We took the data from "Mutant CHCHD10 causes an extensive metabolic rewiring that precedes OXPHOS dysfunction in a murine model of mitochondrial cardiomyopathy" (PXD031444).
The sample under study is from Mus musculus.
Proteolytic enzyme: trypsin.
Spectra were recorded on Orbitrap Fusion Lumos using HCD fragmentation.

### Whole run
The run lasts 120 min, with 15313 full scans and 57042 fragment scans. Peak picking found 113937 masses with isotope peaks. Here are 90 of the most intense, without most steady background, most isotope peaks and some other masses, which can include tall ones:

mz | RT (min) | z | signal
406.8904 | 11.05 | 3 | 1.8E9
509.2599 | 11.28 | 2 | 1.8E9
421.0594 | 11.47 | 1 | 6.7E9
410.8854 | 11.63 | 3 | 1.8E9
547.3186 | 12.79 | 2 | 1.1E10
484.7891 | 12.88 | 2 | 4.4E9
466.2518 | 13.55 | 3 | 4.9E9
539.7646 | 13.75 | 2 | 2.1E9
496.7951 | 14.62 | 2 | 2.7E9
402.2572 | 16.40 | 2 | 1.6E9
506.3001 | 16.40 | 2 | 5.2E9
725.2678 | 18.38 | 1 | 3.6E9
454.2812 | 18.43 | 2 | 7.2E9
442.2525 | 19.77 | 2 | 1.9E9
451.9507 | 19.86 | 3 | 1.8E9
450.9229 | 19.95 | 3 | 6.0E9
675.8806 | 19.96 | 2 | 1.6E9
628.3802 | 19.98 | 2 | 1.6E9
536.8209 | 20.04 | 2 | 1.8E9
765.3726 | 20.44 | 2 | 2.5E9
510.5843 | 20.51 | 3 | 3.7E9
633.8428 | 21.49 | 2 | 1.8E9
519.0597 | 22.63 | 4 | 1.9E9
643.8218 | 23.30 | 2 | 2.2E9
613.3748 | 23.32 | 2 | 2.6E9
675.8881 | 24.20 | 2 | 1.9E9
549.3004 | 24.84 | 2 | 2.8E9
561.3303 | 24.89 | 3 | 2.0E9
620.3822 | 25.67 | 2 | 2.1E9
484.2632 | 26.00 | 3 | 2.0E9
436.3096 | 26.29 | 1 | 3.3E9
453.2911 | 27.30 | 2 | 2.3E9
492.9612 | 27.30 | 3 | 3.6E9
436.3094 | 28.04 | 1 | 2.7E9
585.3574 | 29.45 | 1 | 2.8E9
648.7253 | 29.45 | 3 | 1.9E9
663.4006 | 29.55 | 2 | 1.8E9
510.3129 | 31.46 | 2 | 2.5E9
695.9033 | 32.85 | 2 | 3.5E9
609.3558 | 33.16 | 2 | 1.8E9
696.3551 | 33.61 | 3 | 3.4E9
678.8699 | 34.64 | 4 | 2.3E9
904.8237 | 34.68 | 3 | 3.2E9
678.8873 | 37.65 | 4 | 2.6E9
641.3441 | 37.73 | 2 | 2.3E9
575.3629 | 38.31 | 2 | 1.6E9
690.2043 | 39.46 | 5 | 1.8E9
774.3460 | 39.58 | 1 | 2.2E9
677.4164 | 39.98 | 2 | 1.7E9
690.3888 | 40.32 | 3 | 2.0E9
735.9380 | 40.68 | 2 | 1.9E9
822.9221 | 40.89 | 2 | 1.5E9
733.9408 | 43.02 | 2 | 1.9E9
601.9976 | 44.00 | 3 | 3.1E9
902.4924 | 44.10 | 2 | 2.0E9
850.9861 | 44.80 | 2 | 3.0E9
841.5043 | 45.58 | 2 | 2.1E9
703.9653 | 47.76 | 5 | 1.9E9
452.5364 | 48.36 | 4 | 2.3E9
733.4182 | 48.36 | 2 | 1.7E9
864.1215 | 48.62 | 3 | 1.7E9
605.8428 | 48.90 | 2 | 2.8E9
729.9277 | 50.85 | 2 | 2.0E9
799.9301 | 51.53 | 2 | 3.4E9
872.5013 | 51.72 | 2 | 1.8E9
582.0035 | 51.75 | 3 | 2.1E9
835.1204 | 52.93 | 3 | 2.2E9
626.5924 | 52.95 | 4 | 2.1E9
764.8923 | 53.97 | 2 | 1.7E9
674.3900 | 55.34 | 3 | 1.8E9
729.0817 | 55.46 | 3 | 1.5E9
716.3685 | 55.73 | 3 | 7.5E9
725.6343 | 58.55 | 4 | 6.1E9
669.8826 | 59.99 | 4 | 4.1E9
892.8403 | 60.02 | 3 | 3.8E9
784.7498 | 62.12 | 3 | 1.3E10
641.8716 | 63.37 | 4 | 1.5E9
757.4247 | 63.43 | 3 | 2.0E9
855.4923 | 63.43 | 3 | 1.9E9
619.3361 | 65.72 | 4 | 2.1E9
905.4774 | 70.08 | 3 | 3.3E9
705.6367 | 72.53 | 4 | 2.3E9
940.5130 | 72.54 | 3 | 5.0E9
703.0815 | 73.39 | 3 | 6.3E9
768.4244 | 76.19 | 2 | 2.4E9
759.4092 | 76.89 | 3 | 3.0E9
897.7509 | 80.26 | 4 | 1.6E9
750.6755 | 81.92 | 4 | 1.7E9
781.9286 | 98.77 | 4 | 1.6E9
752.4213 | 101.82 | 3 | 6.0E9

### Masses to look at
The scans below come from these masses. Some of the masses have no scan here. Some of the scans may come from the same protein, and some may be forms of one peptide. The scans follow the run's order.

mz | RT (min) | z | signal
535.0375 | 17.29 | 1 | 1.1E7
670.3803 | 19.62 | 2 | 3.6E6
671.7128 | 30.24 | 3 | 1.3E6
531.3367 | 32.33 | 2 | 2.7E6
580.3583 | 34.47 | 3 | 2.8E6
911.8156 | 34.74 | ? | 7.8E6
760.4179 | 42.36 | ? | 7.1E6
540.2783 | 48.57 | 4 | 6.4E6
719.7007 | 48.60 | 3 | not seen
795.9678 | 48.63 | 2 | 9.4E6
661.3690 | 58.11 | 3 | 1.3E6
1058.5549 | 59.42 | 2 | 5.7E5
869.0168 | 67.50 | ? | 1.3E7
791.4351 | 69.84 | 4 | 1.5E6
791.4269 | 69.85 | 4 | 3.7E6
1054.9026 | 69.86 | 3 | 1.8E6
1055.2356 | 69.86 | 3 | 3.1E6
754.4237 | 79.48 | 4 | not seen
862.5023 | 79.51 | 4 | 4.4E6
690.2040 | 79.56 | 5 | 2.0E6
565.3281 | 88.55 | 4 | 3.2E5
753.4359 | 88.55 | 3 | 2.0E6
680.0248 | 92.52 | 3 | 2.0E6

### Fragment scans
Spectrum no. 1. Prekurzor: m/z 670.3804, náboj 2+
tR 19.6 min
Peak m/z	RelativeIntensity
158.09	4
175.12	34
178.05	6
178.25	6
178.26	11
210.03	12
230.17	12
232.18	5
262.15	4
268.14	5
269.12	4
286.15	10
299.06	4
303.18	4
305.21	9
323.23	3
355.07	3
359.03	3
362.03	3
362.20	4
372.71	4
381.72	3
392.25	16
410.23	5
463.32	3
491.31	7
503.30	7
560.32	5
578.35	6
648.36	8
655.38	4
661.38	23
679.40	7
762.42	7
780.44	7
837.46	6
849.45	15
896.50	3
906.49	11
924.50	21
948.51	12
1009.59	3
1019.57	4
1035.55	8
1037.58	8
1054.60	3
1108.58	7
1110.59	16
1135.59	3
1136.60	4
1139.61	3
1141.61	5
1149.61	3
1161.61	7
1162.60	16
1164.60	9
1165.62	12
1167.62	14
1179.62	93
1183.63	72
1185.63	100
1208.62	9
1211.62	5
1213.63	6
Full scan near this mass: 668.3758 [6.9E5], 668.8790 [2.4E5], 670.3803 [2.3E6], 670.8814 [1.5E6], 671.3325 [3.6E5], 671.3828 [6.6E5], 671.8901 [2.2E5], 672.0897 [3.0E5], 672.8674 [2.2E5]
Candidate: [TMTpro]-SVSTTGSLQR, high, 99%
From: CLIP-associating protein 1 (Clasp1, Q80TV8)
Peaks accounted for:
y(1)-NH3: 158.09
y(1): 175.12
y(2)-NH3: 286.15
y(2): 303.18
whole tag: 305.21
b(1): 392.25
a(2): 463.32
b(2): 491.31
y(5): 560.32
b(3): 578.35
b(4): 679.40
y(7): 762.42
b(5): 780.44
b(6): 837.46
y(8): 849.45
a(7): 896.50
b(7)-H2O: 906.49
b(7): 924.50
y(9): 948.51
a(8): 1009.59
b(8)-H2O: 1019.57
b(8): 1037.58

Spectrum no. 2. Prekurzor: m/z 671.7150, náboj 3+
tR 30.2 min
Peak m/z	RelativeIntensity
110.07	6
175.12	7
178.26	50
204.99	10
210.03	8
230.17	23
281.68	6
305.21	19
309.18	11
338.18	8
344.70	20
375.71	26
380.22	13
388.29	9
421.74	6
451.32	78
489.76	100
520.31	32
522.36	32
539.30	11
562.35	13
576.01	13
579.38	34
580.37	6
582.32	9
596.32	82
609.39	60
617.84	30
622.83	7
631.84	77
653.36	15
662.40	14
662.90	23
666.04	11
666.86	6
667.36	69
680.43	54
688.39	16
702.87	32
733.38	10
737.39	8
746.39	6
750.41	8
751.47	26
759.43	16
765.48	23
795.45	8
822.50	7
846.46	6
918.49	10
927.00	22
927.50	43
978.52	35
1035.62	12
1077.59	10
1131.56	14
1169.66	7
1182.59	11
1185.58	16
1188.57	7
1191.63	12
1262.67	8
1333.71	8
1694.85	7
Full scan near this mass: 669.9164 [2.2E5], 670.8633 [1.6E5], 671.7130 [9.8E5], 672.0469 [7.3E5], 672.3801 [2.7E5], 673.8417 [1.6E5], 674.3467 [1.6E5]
Candidate: [TMTpro]-SRSDIDVNAAASAK[TMTpro], high, 99%
From: CLIP-associating protein 1 (Clasp1, Q80TV8)
Peaks accounted for:
whole tag: 305.21
b(4)²⁺: 375.71
y(1): 451.32
b(6)²⁺: 489.76
y(2): 522.36
b(7)²⁺: 539.30
b(8)²⁺: 596.32
y(3): 609.39
b(9)-H2O²⁺: 622.83
b(9)²⁺: 631.84
precursor-NH3³⁺: 666.04
b(10)²⁺: 667.36
y(4): 680.43
b(11)²⁺: 702.87
b(12)-H2O²⁺: 737.39
b(12)²⁺: 746.39
b(4): 750.41
y(5): 751.47
y(6): 822.50
b(5)-NH3: 846.46
b(6): 978.52
y(8): 1035.62
b(7): 1077.59
b(8): 1191.63
b(9): 1262.67
b(10): 1333.71

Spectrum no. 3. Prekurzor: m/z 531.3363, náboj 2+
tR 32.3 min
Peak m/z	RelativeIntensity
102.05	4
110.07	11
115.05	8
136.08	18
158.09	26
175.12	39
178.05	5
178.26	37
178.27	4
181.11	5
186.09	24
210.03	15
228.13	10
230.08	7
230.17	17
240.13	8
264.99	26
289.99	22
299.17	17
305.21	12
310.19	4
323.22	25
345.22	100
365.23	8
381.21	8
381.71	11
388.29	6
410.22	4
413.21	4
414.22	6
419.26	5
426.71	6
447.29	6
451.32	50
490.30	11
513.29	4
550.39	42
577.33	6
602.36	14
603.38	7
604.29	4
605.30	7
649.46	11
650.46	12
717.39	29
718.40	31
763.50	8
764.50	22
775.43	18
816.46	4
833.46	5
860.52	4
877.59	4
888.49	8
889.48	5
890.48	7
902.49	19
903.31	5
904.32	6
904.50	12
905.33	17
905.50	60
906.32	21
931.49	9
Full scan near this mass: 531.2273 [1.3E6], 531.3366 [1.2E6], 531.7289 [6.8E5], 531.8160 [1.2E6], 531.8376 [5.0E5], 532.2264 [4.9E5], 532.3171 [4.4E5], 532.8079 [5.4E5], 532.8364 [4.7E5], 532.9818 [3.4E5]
Candidate: NALNVVK[TMTpro], fairly high, 95%
From: C-Jun-amino-terminal kinase-interacting protein 4 (Spag9, Q58A65) (or a close relative)
Peaks accounted for:
a(2): 158.09
b(2): 186.09
b(3): 299.17
whole tag: 305.21
b(4): 413.21
y(1): 451.32
y(2): 550.39
y(3): 649.46
y(4): 763.50

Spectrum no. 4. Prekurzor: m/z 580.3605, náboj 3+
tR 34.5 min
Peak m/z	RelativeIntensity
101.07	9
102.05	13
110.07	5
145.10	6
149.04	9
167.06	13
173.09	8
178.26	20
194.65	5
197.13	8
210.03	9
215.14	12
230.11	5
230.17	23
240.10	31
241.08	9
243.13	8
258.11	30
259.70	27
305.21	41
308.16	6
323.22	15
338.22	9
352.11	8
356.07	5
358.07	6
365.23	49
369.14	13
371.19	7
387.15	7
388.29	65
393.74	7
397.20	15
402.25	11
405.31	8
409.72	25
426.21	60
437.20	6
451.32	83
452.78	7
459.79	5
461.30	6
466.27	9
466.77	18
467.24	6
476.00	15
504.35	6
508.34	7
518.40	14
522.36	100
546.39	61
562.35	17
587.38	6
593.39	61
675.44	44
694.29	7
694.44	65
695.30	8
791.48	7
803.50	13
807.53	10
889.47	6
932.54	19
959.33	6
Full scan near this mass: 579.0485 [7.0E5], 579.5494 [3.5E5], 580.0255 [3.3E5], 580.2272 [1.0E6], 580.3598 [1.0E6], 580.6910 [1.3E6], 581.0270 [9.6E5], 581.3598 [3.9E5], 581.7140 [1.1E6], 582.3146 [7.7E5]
Candidate: K[TMTpro]IEQELTAAK[TMTpro], fairly high, 95%
From: Charged multivesicular body protein 4b (Chmp4b, Q9D8B3)
Peaks accounted for:
Imm-Q: 101.07
Imm-E: 102.05
internal-TA-CO: 145.10
internal-TA: 173.09
internal-LT-H2O: 197.13
internal-LT: 215.14
internal-EQ-CO: 230.11
internal-EQ-H2O: 240.10
internal-IE: 243.13
internal-EQ: 258.11
whole tag: 305.21
b(3)²⁺: 338.22
internal-EQE-H2O: 369.14
internal-IEQ: 371.19
internal-EQE: 387.15
b(4)-NH3²⁺: 393.74
b(4)²⁺: 402.25
a(1): 405.31
y(1): 451.32
b(5)²⁺: 466.77
y(2)-H2O: 504.35
a(2): 518.40
y(2): 522.36
b(2): 546.39
y(3): 593.39
b(3): 675.44
y(4): 694.44
b(4): 803.50
y(5): 807.53
b(5): 932.54

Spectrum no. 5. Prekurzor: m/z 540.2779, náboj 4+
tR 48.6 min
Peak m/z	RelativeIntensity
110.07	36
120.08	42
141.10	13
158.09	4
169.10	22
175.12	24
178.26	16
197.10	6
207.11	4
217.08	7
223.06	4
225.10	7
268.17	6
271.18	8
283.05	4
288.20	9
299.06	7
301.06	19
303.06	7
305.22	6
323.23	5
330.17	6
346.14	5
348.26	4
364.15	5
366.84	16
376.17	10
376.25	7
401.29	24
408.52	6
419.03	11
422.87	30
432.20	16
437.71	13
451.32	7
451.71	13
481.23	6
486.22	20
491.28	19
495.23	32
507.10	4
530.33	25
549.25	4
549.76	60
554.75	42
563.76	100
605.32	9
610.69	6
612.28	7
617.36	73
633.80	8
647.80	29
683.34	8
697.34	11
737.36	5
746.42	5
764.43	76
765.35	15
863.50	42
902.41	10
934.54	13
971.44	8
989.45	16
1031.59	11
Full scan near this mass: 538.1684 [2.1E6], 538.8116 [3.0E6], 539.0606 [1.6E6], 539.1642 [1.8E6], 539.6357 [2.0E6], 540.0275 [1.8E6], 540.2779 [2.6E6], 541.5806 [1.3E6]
Candidate: [TMTpro]-ADNC[Carbamidomethyl]HSHPAVFSEILR via the M+1 peak, high, 99%
From: Platelet endothelial cell adhesion molecule (Pecam1, Q08481)
Peaks accounted for:
Imm-H: 110.07
Imm-F: 120.08
internal-PA-CO: 141.10
y(1)-NH3: 158.09
internal-PA: 169.10
y(1): 175.12
internal-HS-CO: 197.10
internal-SE: 217.08
internal-HS: 225.10
internal-PAV: 268.17
y(2)-NH3: 271.18
y(2): 288.20
whole tag: 305.22
internal-SEI: 330.17
internal-FSE-H2O: 346.14
a(1): 348.26
internal-FSE: 364.15
b(7)³⁺: 376.17
b(1): 376.25
y(3): 401.29
b(8)³⁺: 408.52
b(9)³⁺: 432.20
b(5)²⁺: 451.71
b(6)-H2O²⁺: 486.22
b(2): 491.28
b(6)²⁺: 495.23
y(4): 530.33
b(7)-H2O²⁺: 554.75
b(7)²⁺: 563.76
b(3): 605.32
b(8)²⁺: 612.28
y(5): 617.36
b(9)²⁺: 647.80
b(10)²⁺: 697.34
a(4): 737.36
y(6)-H2O: 746.42
y(6): 764.43
b(4): 765.35
y(7): 863.50
b(5): 902.41
y(8): 934.54
b(6)-H2O: 971.44
b(6): 989.45
y(9): 1031.59

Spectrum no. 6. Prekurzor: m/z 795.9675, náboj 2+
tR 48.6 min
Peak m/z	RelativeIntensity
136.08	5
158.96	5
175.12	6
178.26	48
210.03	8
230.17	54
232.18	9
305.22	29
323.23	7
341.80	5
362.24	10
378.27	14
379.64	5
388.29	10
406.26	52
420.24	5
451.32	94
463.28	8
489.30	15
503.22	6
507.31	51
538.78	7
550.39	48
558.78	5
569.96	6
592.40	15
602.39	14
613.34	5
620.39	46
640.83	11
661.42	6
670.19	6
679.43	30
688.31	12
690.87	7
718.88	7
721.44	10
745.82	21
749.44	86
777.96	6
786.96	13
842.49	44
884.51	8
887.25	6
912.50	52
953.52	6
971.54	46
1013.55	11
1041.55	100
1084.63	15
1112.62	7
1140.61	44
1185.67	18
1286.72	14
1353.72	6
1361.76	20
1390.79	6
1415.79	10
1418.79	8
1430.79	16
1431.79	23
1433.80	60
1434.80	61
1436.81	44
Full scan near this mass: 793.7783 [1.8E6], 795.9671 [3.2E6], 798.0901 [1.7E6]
Candidate: [TMTpro]-TTIEYEVK[TMTpro], high, 99%
From: Platelet endothelial cell adhesion molecule (Pecam1, Q08481)
Peaks accounted for:
Imm-Y: 136.08
whole tag: 305.22
a(1): 378.27
b(1): 406.26
y(1): 451.32
b(2)-H2O: 489.30
b(2): 507.31
y(2): 550.39
a(3): 592.40
b(3)-H2O: 602.39
b(3): 620.39
y(3)-H2O: 661.42
y(3): 679.43
a(4): 721.44
b(4): 749.44
precursor-H2O²⁺: 786.96
y(4): 842.49
a(5): 884.51
b(5): 912.50
y(5)-H2O: 953.52
y(5): 971.54
a(6): 1013.55
b(6): 1041.55
y(6): 1084.63
a(7): 1112.62
b(7): 1140.61
y(7): 1185.67

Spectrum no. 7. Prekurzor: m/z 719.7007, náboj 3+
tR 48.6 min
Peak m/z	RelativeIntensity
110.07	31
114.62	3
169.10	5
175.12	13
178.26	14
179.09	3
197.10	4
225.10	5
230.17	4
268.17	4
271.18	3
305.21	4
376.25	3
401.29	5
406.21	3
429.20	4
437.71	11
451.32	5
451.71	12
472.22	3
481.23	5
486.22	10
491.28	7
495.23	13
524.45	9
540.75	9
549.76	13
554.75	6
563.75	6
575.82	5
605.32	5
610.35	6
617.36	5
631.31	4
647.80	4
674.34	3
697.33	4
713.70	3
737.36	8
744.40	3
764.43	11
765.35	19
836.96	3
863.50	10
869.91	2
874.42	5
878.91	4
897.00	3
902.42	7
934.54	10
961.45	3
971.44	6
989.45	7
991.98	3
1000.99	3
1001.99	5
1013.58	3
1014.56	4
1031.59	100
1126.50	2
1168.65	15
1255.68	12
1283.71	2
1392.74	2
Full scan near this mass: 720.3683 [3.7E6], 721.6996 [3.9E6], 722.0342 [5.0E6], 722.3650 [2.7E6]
Candidate: [TMTpro]-ADNC[Carbamidomethyl]HSHPAVFSEILR, high, 99%
From: Platelet endothelial cell adhesion molecule (Pecam1, Q08481)
Peaks accounted for:
Imm-H: 110.07
internal-PA: 169.10
y(1): 175.12
internal-HS-CO: 197.10
internal-HS: 225.10
internal-PAV: 268.17
y(2)-NH3: 271.18
whole tag: 305.21
b(1): 376.25
y(3): 401.29
b(5)²⁺: 451.71
b(6)-H2O²⁺: 486.22
b(2): 491.28
b(6)²⁺: 495.23
b(7)-H2O²⁺: 554.75
b(7)²⁺: 563.75
y(10)-H2O²⁺: 575.82
b(3): 605.32
y(5): 617.36
internal-PAVFSE: 631.31
b(9)²⁺: 647.80
b(10)²⁺: 697.33
precursor-H2O³⁺: 713.70
a(4): 737.36
y(6): 764.43
b(4): 765.35
y(7): 863.50
b(13)-H2O²⁺: 869.91
a(5): 874.42
b(13)²⁺: 878.91
b(5): 902.42
y(8): 934.54
a(6): 961.45
b(6)-H2O: 971.44
b(6): 989.45
y(9)-H2O: 1013.58
y(9)-NH3: 1014.56
y(9): 1031.59
b(7): 1126.50
y(10): 1168.65
y(11): 1255.68
y(12): 1392.74

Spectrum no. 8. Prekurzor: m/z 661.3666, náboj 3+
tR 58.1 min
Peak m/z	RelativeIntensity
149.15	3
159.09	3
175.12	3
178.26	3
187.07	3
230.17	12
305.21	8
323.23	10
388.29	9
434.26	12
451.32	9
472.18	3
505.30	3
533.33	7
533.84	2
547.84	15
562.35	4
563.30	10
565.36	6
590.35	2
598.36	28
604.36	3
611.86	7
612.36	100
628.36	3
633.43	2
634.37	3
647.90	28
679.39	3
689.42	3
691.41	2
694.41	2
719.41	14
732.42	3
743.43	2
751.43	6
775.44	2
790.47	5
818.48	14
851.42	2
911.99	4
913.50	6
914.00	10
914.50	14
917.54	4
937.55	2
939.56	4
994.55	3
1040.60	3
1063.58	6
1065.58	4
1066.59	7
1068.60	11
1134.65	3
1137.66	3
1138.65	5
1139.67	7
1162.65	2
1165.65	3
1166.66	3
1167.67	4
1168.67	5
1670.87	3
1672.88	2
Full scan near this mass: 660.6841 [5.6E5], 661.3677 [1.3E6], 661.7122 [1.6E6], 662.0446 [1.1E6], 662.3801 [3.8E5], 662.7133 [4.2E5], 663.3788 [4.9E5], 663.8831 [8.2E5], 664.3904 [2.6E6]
Candidate: [TMTpro]-EVWVVGEQGENK[TMTpro], high, 99%
From: Ubiquitin-conjugating enzyme E2 variant 3 (Uevld, Q3U1V6)
Peaks accounted for:
Imm-W: 159.09
whole tag: 305.21
b(1): 434.26
y(1): 451.32
b(2): 533.33
y(2): 565.36
a(3): 691.41
y(3): 694.41
b(3): 719.41
y(4): 751.43
b(4): 818.48
b(5): 917.54

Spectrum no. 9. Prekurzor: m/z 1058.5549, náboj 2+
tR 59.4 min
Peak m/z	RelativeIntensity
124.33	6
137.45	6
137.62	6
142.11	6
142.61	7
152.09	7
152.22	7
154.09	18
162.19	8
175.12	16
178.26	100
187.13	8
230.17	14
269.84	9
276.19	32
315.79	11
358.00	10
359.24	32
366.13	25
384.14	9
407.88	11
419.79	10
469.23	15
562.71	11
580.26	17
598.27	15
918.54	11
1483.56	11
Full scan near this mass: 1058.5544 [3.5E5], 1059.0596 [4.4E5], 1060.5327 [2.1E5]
Candidate: no reliable match

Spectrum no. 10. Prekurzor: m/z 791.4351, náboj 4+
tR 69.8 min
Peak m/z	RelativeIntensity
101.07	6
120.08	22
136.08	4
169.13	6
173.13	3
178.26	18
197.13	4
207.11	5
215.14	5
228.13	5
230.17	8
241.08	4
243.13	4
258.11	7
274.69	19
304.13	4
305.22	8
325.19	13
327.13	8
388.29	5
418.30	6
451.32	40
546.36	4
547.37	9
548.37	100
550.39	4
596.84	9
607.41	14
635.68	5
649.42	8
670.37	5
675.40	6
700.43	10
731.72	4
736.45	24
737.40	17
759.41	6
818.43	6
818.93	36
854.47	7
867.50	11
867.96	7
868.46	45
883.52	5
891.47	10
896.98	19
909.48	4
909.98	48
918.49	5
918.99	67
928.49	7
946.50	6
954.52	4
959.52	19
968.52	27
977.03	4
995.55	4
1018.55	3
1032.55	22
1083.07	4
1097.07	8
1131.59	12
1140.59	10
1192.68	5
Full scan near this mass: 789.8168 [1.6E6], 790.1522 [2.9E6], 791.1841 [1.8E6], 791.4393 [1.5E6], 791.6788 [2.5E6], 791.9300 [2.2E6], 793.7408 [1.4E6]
Candidate: [TMTpro]-LQESEPIRSEYVTVQESFSTPK[TMTpro], fairly high, 90%
From: Platelet endothelial cell adhesion molecule (Pecam1, Q08481)
Peaks accounted for:
Imm-Q: 101.07
Imm-F: 120.08
Imm-Y: 136.08
internal-VQ: 228.13
internal-QE: 258.11
y(2)²⁺: 274.69
whole tag: 305.22
b(1): 418.30
y(1): 451.32
b(2): 546.36
y(2): 548.37
y(3): 649.42
b(3): 675.40
y(4): 736.45
b(10)²⁺: 737.40
b(11)²⁺: 818.93
b(12)²⁺: 868.46
y(5): 883.52
b(5): 891.47
y(13)²⁺: 909.98
b(13)²⁺: 918.99
b(14)-H2O²⁺: 959.52
b(14)²⁺: 968.52
b(15)²⁺: 1032.55
b(16)²⁺: 1097.07
b(17)-H2O²⁺: 1131.59
b(17)²⁺: 1140.59

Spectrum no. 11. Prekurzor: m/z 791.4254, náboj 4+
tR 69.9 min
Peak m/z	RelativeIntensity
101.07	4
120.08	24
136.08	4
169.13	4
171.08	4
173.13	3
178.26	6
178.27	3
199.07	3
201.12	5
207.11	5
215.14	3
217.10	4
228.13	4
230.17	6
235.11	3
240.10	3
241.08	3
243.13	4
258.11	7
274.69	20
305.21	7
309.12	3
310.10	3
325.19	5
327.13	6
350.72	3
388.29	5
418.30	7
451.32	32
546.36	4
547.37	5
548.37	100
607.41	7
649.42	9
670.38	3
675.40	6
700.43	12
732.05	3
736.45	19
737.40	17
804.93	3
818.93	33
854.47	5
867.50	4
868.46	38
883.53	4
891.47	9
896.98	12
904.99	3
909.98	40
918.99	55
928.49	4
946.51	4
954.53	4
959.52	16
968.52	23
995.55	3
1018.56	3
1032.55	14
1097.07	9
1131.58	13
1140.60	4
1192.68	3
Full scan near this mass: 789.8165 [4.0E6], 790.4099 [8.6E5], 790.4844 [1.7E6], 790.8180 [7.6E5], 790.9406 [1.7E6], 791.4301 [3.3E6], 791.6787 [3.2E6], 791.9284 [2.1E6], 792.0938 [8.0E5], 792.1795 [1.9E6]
The same precursor as scan 10 and at about the same time. Shared peaks include scan 10's b(17)²⁺, y(1), y(2), y(2)²⁺, y(3), y(4), y(5) and y(13)²⁺.
Candidate: [TMTpro]-LQESEPIRSEYVTVQESFSTPK[TMTpro], high, 99%
From: Platelet endothelial cell adhesion molecule (Pecam1, Q08481)
Peaks accounted for:
Imm-Q: 101.07
Imm-F: 120.08
Imm-Y: 136.08
internal-VT-CO: 173.13
internal-VT: 201.12
internal-SF-CO: 207.11
internal-SF-H2O: 217.10
internal-VQ: 228.13
internal-SF: 235.11
internal-QE-H2O: 240.10
internal-QE: 258.11
y(2)²⁺: 274.69
whole tag: 305.21
b(1): 418.30
y(1): 451.32
b(2): 546.36
y(2): 548.37
y(3): 649.42
b(3): 675.40
y(4): 736.45
b(10)²⁺: 737.40
b(11)²⁺: 818.93
b(12)²⁺: 868.46
y(5): 883.53
b(5): 891.47
y(13)²⁺: 909.98
b(13)²⁺: 918.99
b(14)-H2O²⁺: 959.52
b(14)²⁺: 968.52
b(15)²⁺: 1032.55
b(16)²⁺: 1097.07
b(17)-H2O²⁺: 1131.58
b(17)²⁺: 1140.60

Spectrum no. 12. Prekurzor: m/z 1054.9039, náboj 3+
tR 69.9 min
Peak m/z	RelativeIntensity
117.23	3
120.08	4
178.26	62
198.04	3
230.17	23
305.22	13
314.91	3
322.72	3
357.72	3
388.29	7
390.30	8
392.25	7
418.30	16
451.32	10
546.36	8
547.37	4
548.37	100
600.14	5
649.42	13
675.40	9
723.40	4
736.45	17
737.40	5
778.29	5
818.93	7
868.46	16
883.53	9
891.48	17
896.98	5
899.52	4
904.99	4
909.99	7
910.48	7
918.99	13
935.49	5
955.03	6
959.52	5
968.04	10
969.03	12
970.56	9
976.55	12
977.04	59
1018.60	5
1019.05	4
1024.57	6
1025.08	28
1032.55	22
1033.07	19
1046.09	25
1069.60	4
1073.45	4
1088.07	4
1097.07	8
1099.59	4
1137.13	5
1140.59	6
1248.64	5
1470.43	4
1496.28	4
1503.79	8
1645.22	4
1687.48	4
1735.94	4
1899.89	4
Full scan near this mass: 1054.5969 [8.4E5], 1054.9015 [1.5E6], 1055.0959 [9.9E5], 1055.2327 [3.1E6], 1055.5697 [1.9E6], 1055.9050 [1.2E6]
The same neutral mass as scan 11, in a different charge state and at about the same time. Shared peaks include scan 11's b(15)²⁺, b(16)²⁺, b(17)²⁺, y(1), y(2), y(3), y(4) and y(5).
Candidate: [TMTpro]-LQESEPIRSEYVTVQESFSTPK[TMTpro], high, 99%
From: Platelet endothelial cell adhesion molecule (Pecam1, Q08481)
Peaks accounted for:
Imm-F: 120.08
whole tag: 305.22
a(1): 390.30
b(1): 418.30
y(1): 451.32
b(2): 546.36
y(2): 548.37
y(3): 649.42
b(3): 675.40
y(4): 736.45
b(10)²⁺: 737.40
b(11)²⁺: 818.93
b(12)²⁺: 868.46
y(5): 883.53
b(5): 891.48
b(13)-NH3²⁺: 910.48
b(13)²⁺: 918.99
b(14)-H2O²⁺: 959.52
y(6): 970.56
b(15)²⁺: 1032.55
b(16)²⁺: 1097.07
b(17)²⁺: 1140.59
b(19)-H2O²⁺: 1248.64
b(12): 1735.94

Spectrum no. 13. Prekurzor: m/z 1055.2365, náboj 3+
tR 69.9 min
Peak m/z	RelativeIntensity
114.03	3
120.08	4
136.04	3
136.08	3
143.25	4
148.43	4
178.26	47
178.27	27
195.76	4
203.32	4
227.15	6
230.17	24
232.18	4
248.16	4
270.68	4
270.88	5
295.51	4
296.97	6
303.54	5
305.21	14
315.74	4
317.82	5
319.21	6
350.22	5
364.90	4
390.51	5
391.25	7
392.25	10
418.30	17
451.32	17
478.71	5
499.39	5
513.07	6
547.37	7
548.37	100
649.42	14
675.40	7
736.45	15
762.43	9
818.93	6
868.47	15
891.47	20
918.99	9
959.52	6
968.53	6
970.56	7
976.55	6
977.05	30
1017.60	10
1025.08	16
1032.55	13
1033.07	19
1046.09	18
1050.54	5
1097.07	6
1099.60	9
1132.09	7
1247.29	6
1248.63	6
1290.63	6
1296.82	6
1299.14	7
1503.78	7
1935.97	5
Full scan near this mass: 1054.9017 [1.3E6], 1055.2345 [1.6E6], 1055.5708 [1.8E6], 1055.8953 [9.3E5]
Candidate: [TMTpro]-LQESEPIRSEYVTVQESFSTPK[TMTpro] via the M+1 peak, high, 99%
From: Platelet endothelial cell adhesion molecule (Pecam1, Q08481)
Peaks accounted for:
Imm-F: 120.08
Imm-Y: 136.08
whole tag: 305.21
b(1): 418.30
y(1): 451.32
y(2): 548.37
y(3): 649.42
b(3): 675.40
y(4): 736.45
b(4): 762.43
b(11)²⁺: 818.93
b(12)²⁺: 868.47
b(5): 891.47
b(13)²⁺: 918.99
b(14)-H2O²⁺: 959.52
b(14)²⁺: 968.53
y(6): 970.56
b(15)²⁺: 1032.55
b(16)²⁺: 1097.07
y(7): 1099.60
b(17)-NH3²⁺: 1132.09
b(19)-H2O²⁺: 1248.63

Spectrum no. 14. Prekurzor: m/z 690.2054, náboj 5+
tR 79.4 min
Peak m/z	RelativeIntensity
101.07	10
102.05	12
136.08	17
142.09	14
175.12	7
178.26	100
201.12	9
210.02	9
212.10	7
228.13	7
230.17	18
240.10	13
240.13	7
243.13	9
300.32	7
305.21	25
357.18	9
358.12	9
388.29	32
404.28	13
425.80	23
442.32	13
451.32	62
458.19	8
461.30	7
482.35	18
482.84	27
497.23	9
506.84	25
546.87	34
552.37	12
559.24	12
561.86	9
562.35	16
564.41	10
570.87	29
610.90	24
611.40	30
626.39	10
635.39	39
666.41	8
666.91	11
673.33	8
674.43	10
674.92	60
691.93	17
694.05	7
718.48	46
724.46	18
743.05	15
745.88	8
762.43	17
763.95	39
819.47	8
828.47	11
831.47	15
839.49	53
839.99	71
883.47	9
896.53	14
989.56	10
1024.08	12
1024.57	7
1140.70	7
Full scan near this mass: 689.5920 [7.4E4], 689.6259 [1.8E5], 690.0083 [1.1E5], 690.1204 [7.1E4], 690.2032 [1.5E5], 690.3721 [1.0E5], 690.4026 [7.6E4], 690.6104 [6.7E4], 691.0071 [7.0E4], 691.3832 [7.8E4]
Candidate: [TMTpro]-IK[TMTpro]LEQQVDDLEGSLEQEK[TMTpro]K[TMTpro] via the M+1 peak, high, 99%
From: Myosin-2 (Myh2, G3UW82) (or a close relative)
Peaks accounted for:
Imm-Q: 101.07
Imm-E: 102.05
internal-SL: 201.12
internal-QV: 228.13
internal-LE: 243.13
whole tag: 305.21
b(2)²⁺: 425.80
y(2)²⁺: 442.32
y(1): 451.32
b(3)²⁺: 482.35
b(3)²⁺ iso1: 482.84
y(3)²⁺: 506.84
b(4)²⁺: 546.87
y(4)-H2O²⁺: 561.86
y(4)-NH3²⁺: 562.35
y(4)²⁺: 570.87
b(5)²⁺: 610.90
b(5)²⁺ iso1: 611.40
y(5)-H2O²⁺: 626.39
y(5)²⁺: 635.39
b(6)-NH3²⁺: 666.41
b(6)-NH3²⁺ iso1: 666.91
b(6)²⁺: 674.92
y(6)²⁺: 691.93
b(7)²⁺: 724.46
y(8)²⁺: 763.95
y(9)-H2O²⁺: 819.47
y(9)²⁺: 828.47
b(9)²⁺: 839.49
b(9)²⁺ iso1: 839.99

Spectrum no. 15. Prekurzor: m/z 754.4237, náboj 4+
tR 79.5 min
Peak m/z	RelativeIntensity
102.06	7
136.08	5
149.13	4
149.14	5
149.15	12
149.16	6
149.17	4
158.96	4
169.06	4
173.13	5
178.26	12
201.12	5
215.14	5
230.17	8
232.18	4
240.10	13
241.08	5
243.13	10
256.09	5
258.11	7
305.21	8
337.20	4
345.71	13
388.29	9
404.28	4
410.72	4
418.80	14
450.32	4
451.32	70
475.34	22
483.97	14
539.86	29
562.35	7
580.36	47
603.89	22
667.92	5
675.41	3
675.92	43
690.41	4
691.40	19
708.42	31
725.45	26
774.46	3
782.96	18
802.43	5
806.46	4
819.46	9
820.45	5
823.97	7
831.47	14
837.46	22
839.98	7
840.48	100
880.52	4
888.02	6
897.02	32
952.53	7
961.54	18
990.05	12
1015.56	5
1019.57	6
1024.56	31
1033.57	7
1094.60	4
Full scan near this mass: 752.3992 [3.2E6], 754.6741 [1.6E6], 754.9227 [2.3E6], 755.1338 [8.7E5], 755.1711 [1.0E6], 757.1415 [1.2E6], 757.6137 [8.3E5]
Candidate: [TMTpro]-IK[TMTpro]LEQQ[Deamidated]VDDLEGSLEQEK[TMTpro], low, 45%; [TMTpro]-IK[TMTpro]LEQ[Deamidated]QVDDLEGSLEQEK[TMTpro], low, 45%
The fragments leave the site open.
From: Myosin-2 (Myh2, G3UW82) (or a close relative)
Peaks accounted for (best match):
Imm-E: 102.06
whole tag: 305.21
y(3)-H2O²⁺: 345.71
y(4)-NH3²⁺: 410.72
y(1): 451.32
y(2)-H2O: 562.35
y(2): 580.36
b(6)²⁺: 675.41
y(3)-H2O: 690.41
y(3)-NH3: 691.40
y(3): 708.42
y(4)-H2O: 819.46
b(9)-NH3²⁺: 831.47
y(4): 837.46
b(9)²⁺: 839.98
b(11)-NH3²⁺: 952.53
y(6)-H2O: 1019.57
b(13)-NH3²⁺: 1024.56
y(7): 1094.60

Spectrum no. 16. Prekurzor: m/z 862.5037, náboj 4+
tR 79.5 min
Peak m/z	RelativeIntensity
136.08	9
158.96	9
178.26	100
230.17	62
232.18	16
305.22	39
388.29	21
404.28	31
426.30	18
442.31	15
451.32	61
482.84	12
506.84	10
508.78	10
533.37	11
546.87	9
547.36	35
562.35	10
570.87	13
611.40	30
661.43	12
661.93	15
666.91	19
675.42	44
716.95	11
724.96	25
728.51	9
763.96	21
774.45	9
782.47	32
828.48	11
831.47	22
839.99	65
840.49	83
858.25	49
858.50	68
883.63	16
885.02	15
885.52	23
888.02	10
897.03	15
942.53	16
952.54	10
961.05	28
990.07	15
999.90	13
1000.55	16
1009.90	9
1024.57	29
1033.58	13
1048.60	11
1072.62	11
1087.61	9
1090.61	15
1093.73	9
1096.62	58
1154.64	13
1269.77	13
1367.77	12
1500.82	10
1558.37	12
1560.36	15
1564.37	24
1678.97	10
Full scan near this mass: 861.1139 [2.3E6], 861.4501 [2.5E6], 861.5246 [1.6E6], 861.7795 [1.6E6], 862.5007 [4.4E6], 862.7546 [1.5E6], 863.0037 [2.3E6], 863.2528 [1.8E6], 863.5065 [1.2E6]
Candidate: no peptide assigned

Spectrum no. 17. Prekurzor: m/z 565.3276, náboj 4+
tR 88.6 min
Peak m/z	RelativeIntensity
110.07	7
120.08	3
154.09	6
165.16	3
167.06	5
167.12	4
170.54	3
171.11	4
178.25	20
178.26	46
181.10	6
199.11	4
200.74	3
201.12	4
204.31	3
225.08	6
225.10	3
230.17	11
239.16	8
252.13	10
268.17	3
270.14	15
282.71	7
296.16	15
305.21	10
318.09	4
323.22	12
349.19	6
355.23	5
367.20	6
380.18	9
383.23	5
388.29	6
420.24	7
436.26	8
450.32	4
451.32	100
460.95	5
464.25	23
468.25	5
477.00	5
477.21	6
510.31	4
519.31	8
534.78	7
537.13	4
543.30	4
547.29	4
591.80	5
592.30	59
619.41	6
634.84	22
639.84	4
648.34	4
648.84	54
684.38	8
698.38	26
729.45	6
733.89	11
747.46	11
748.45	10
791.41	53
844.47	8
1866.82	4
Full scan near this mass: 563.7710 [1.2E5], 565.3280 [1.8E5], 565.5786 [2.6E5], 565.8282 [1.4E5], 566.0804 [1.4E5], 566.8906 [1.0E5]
Candidate: [TMTpro]-DVPIDHSDLVADLLK[TMTpro], high, 99%
From: CLIP-associating protein 1 (Clasp1, Q80TV8)
Peaks accounted for:
Imm-H: 110.07
internal-VA: 171.11
internal-HS: 225.10
y(2)²⁺: 282.71
whole tag: 305.21
b(1): 420.24
y(1): 451.32
b(2): 519.31
b(7)²⁺: 534.78
b(8)²⁺: 592.30
b(9)-H2O²⁺: 639.84
b(9)²⁺: 648.84
b(10)²⁺: 698.38
b(4): 729.45
b(11)²⁺: 733.89
b(12)²⁺: 791.41
b(5): 844.47

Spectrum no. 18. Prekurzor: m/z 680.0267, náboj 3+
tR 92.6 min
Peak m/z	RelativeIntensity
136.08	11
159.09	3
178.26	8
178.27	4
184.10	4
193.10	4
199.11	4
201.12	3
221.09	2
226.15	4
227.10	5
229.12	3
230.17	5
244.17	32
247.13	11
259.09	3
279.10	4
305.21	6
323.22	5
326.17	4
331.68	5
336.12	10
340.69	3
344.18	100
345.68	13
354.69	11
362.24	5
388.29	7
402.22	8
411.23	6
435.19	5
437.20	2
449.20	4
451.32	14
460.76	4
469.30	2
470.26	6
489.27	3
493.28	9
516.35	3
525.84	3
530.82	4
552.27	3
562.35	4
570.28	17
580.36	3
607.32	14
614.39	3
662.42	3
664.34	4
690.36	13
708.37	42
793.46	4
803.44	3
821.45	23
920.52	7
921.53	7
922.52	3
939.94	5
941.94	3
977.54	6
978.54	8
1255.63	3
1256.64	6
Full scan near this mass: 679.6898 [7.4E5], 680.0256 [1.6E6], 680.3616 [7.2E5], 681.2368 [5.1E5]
Candidate: none found

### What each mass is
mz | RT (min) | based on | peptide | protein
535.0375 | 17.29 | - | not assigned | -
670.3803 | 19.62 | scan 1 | [TMTpro]-SVSTTGSLQR | Clasp1
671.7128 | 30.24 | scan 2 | [TMTpro]-SRSDIDVNAAASAK[TMTpro] | Clasp1
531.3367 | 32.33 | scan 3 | NALNVVK[TMTpro] | Spag9 (or a close relative)
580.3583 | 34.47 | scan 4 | K[TMTpro]IEQELTAAK[TMTpro] | Chmp4b
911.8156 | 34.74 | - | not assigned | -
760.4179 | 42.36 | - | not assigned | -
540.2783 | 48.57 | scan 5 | [TMTpro]-ADNC[Carbamidomethyl]HSHPAVFSEILR via the M+1 peak | Pecam1
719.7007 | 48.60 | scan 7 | [TMTpro]-ADNC[Carbamidomethyl]HSHPAVFSEILR | Pecam1
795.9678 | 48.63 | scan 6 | [TMTpro]-TTIEYEVK[TMTpro] | Pecam1
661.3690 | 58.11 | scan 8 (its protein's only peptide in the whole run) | [TMTpro]-EVWVVGEQGENK[TMTpro] | Uevld (rests on one peptide)
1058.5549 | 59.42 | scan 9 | not assigned | -
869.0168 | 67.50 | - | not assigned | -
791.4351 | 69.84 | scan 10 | [TMTpro]-LQESEPIRSEYVTVQESFSTPK[TMTpro] | Pecam1
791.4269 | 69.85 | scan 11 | [TMTpro]-LQESEPIRSEYVTVQESFSTPK[TMTpro] | Pecam1
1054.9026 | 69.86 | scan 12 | [TMTpro]-LQESEPIRSEYVTVQESFSTPK[TMTpro] | Pecam1
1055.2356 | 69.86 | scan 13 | [TMTpro]-LQESEPIRSEYVTVQESFSTPK[TMTpro] via the M+1 peak | Pecam1
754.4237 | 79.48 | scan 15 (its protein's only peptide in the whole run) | [TMTpro]-IK[TMTpro]LEQQ[Deamidated]VDDLEGSLEQEK[TMTpro] (site uncertain) | Myh2 (or a close relative) (rests on one peptide)
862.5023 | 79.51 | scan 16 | not assigned | -
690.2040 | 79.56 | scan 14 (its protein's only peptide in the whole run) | [TMTpro]-IK[TMTpro]LEQQVDDLEGSLEQEK[TMTpro]K[TMTpro] via the M+1 peak | Myh2 (or a close relative) (rests on one peptide)
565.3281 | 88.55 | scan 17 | [TMTpro]-DVPIDHSDLVADLLK[TMTpro] | Clasp1
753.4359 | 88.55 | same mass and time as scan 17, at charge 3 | [TMTpro]-DVPIDHSDLVADLLK[TMTpro] | Clasp1
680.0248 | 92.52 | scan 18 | not assigned | -

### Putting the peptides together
- Scans 1, 2 and 17: 3 peptides of CLIP-associating protein 1 (Clasp1, Q80TV8). These scans cover residues 588-611 and 1292-1306 of its 1535 residues.
- Scans 5, 6, 7, 10, 11, 12 and 13: 3 peptides of Platelet endothelial cell adhesion molecule (Pecam1, Q08481). These scans cover residues 109-116, 205-226 and 467-482 of its 727 residues.
- Scans 14 and 15: 2 peptides of Myosin-2 (Myh2, G3UW82). These scans cover residues 1032-1050 of its 1942 residues. Each could also come from a close relative.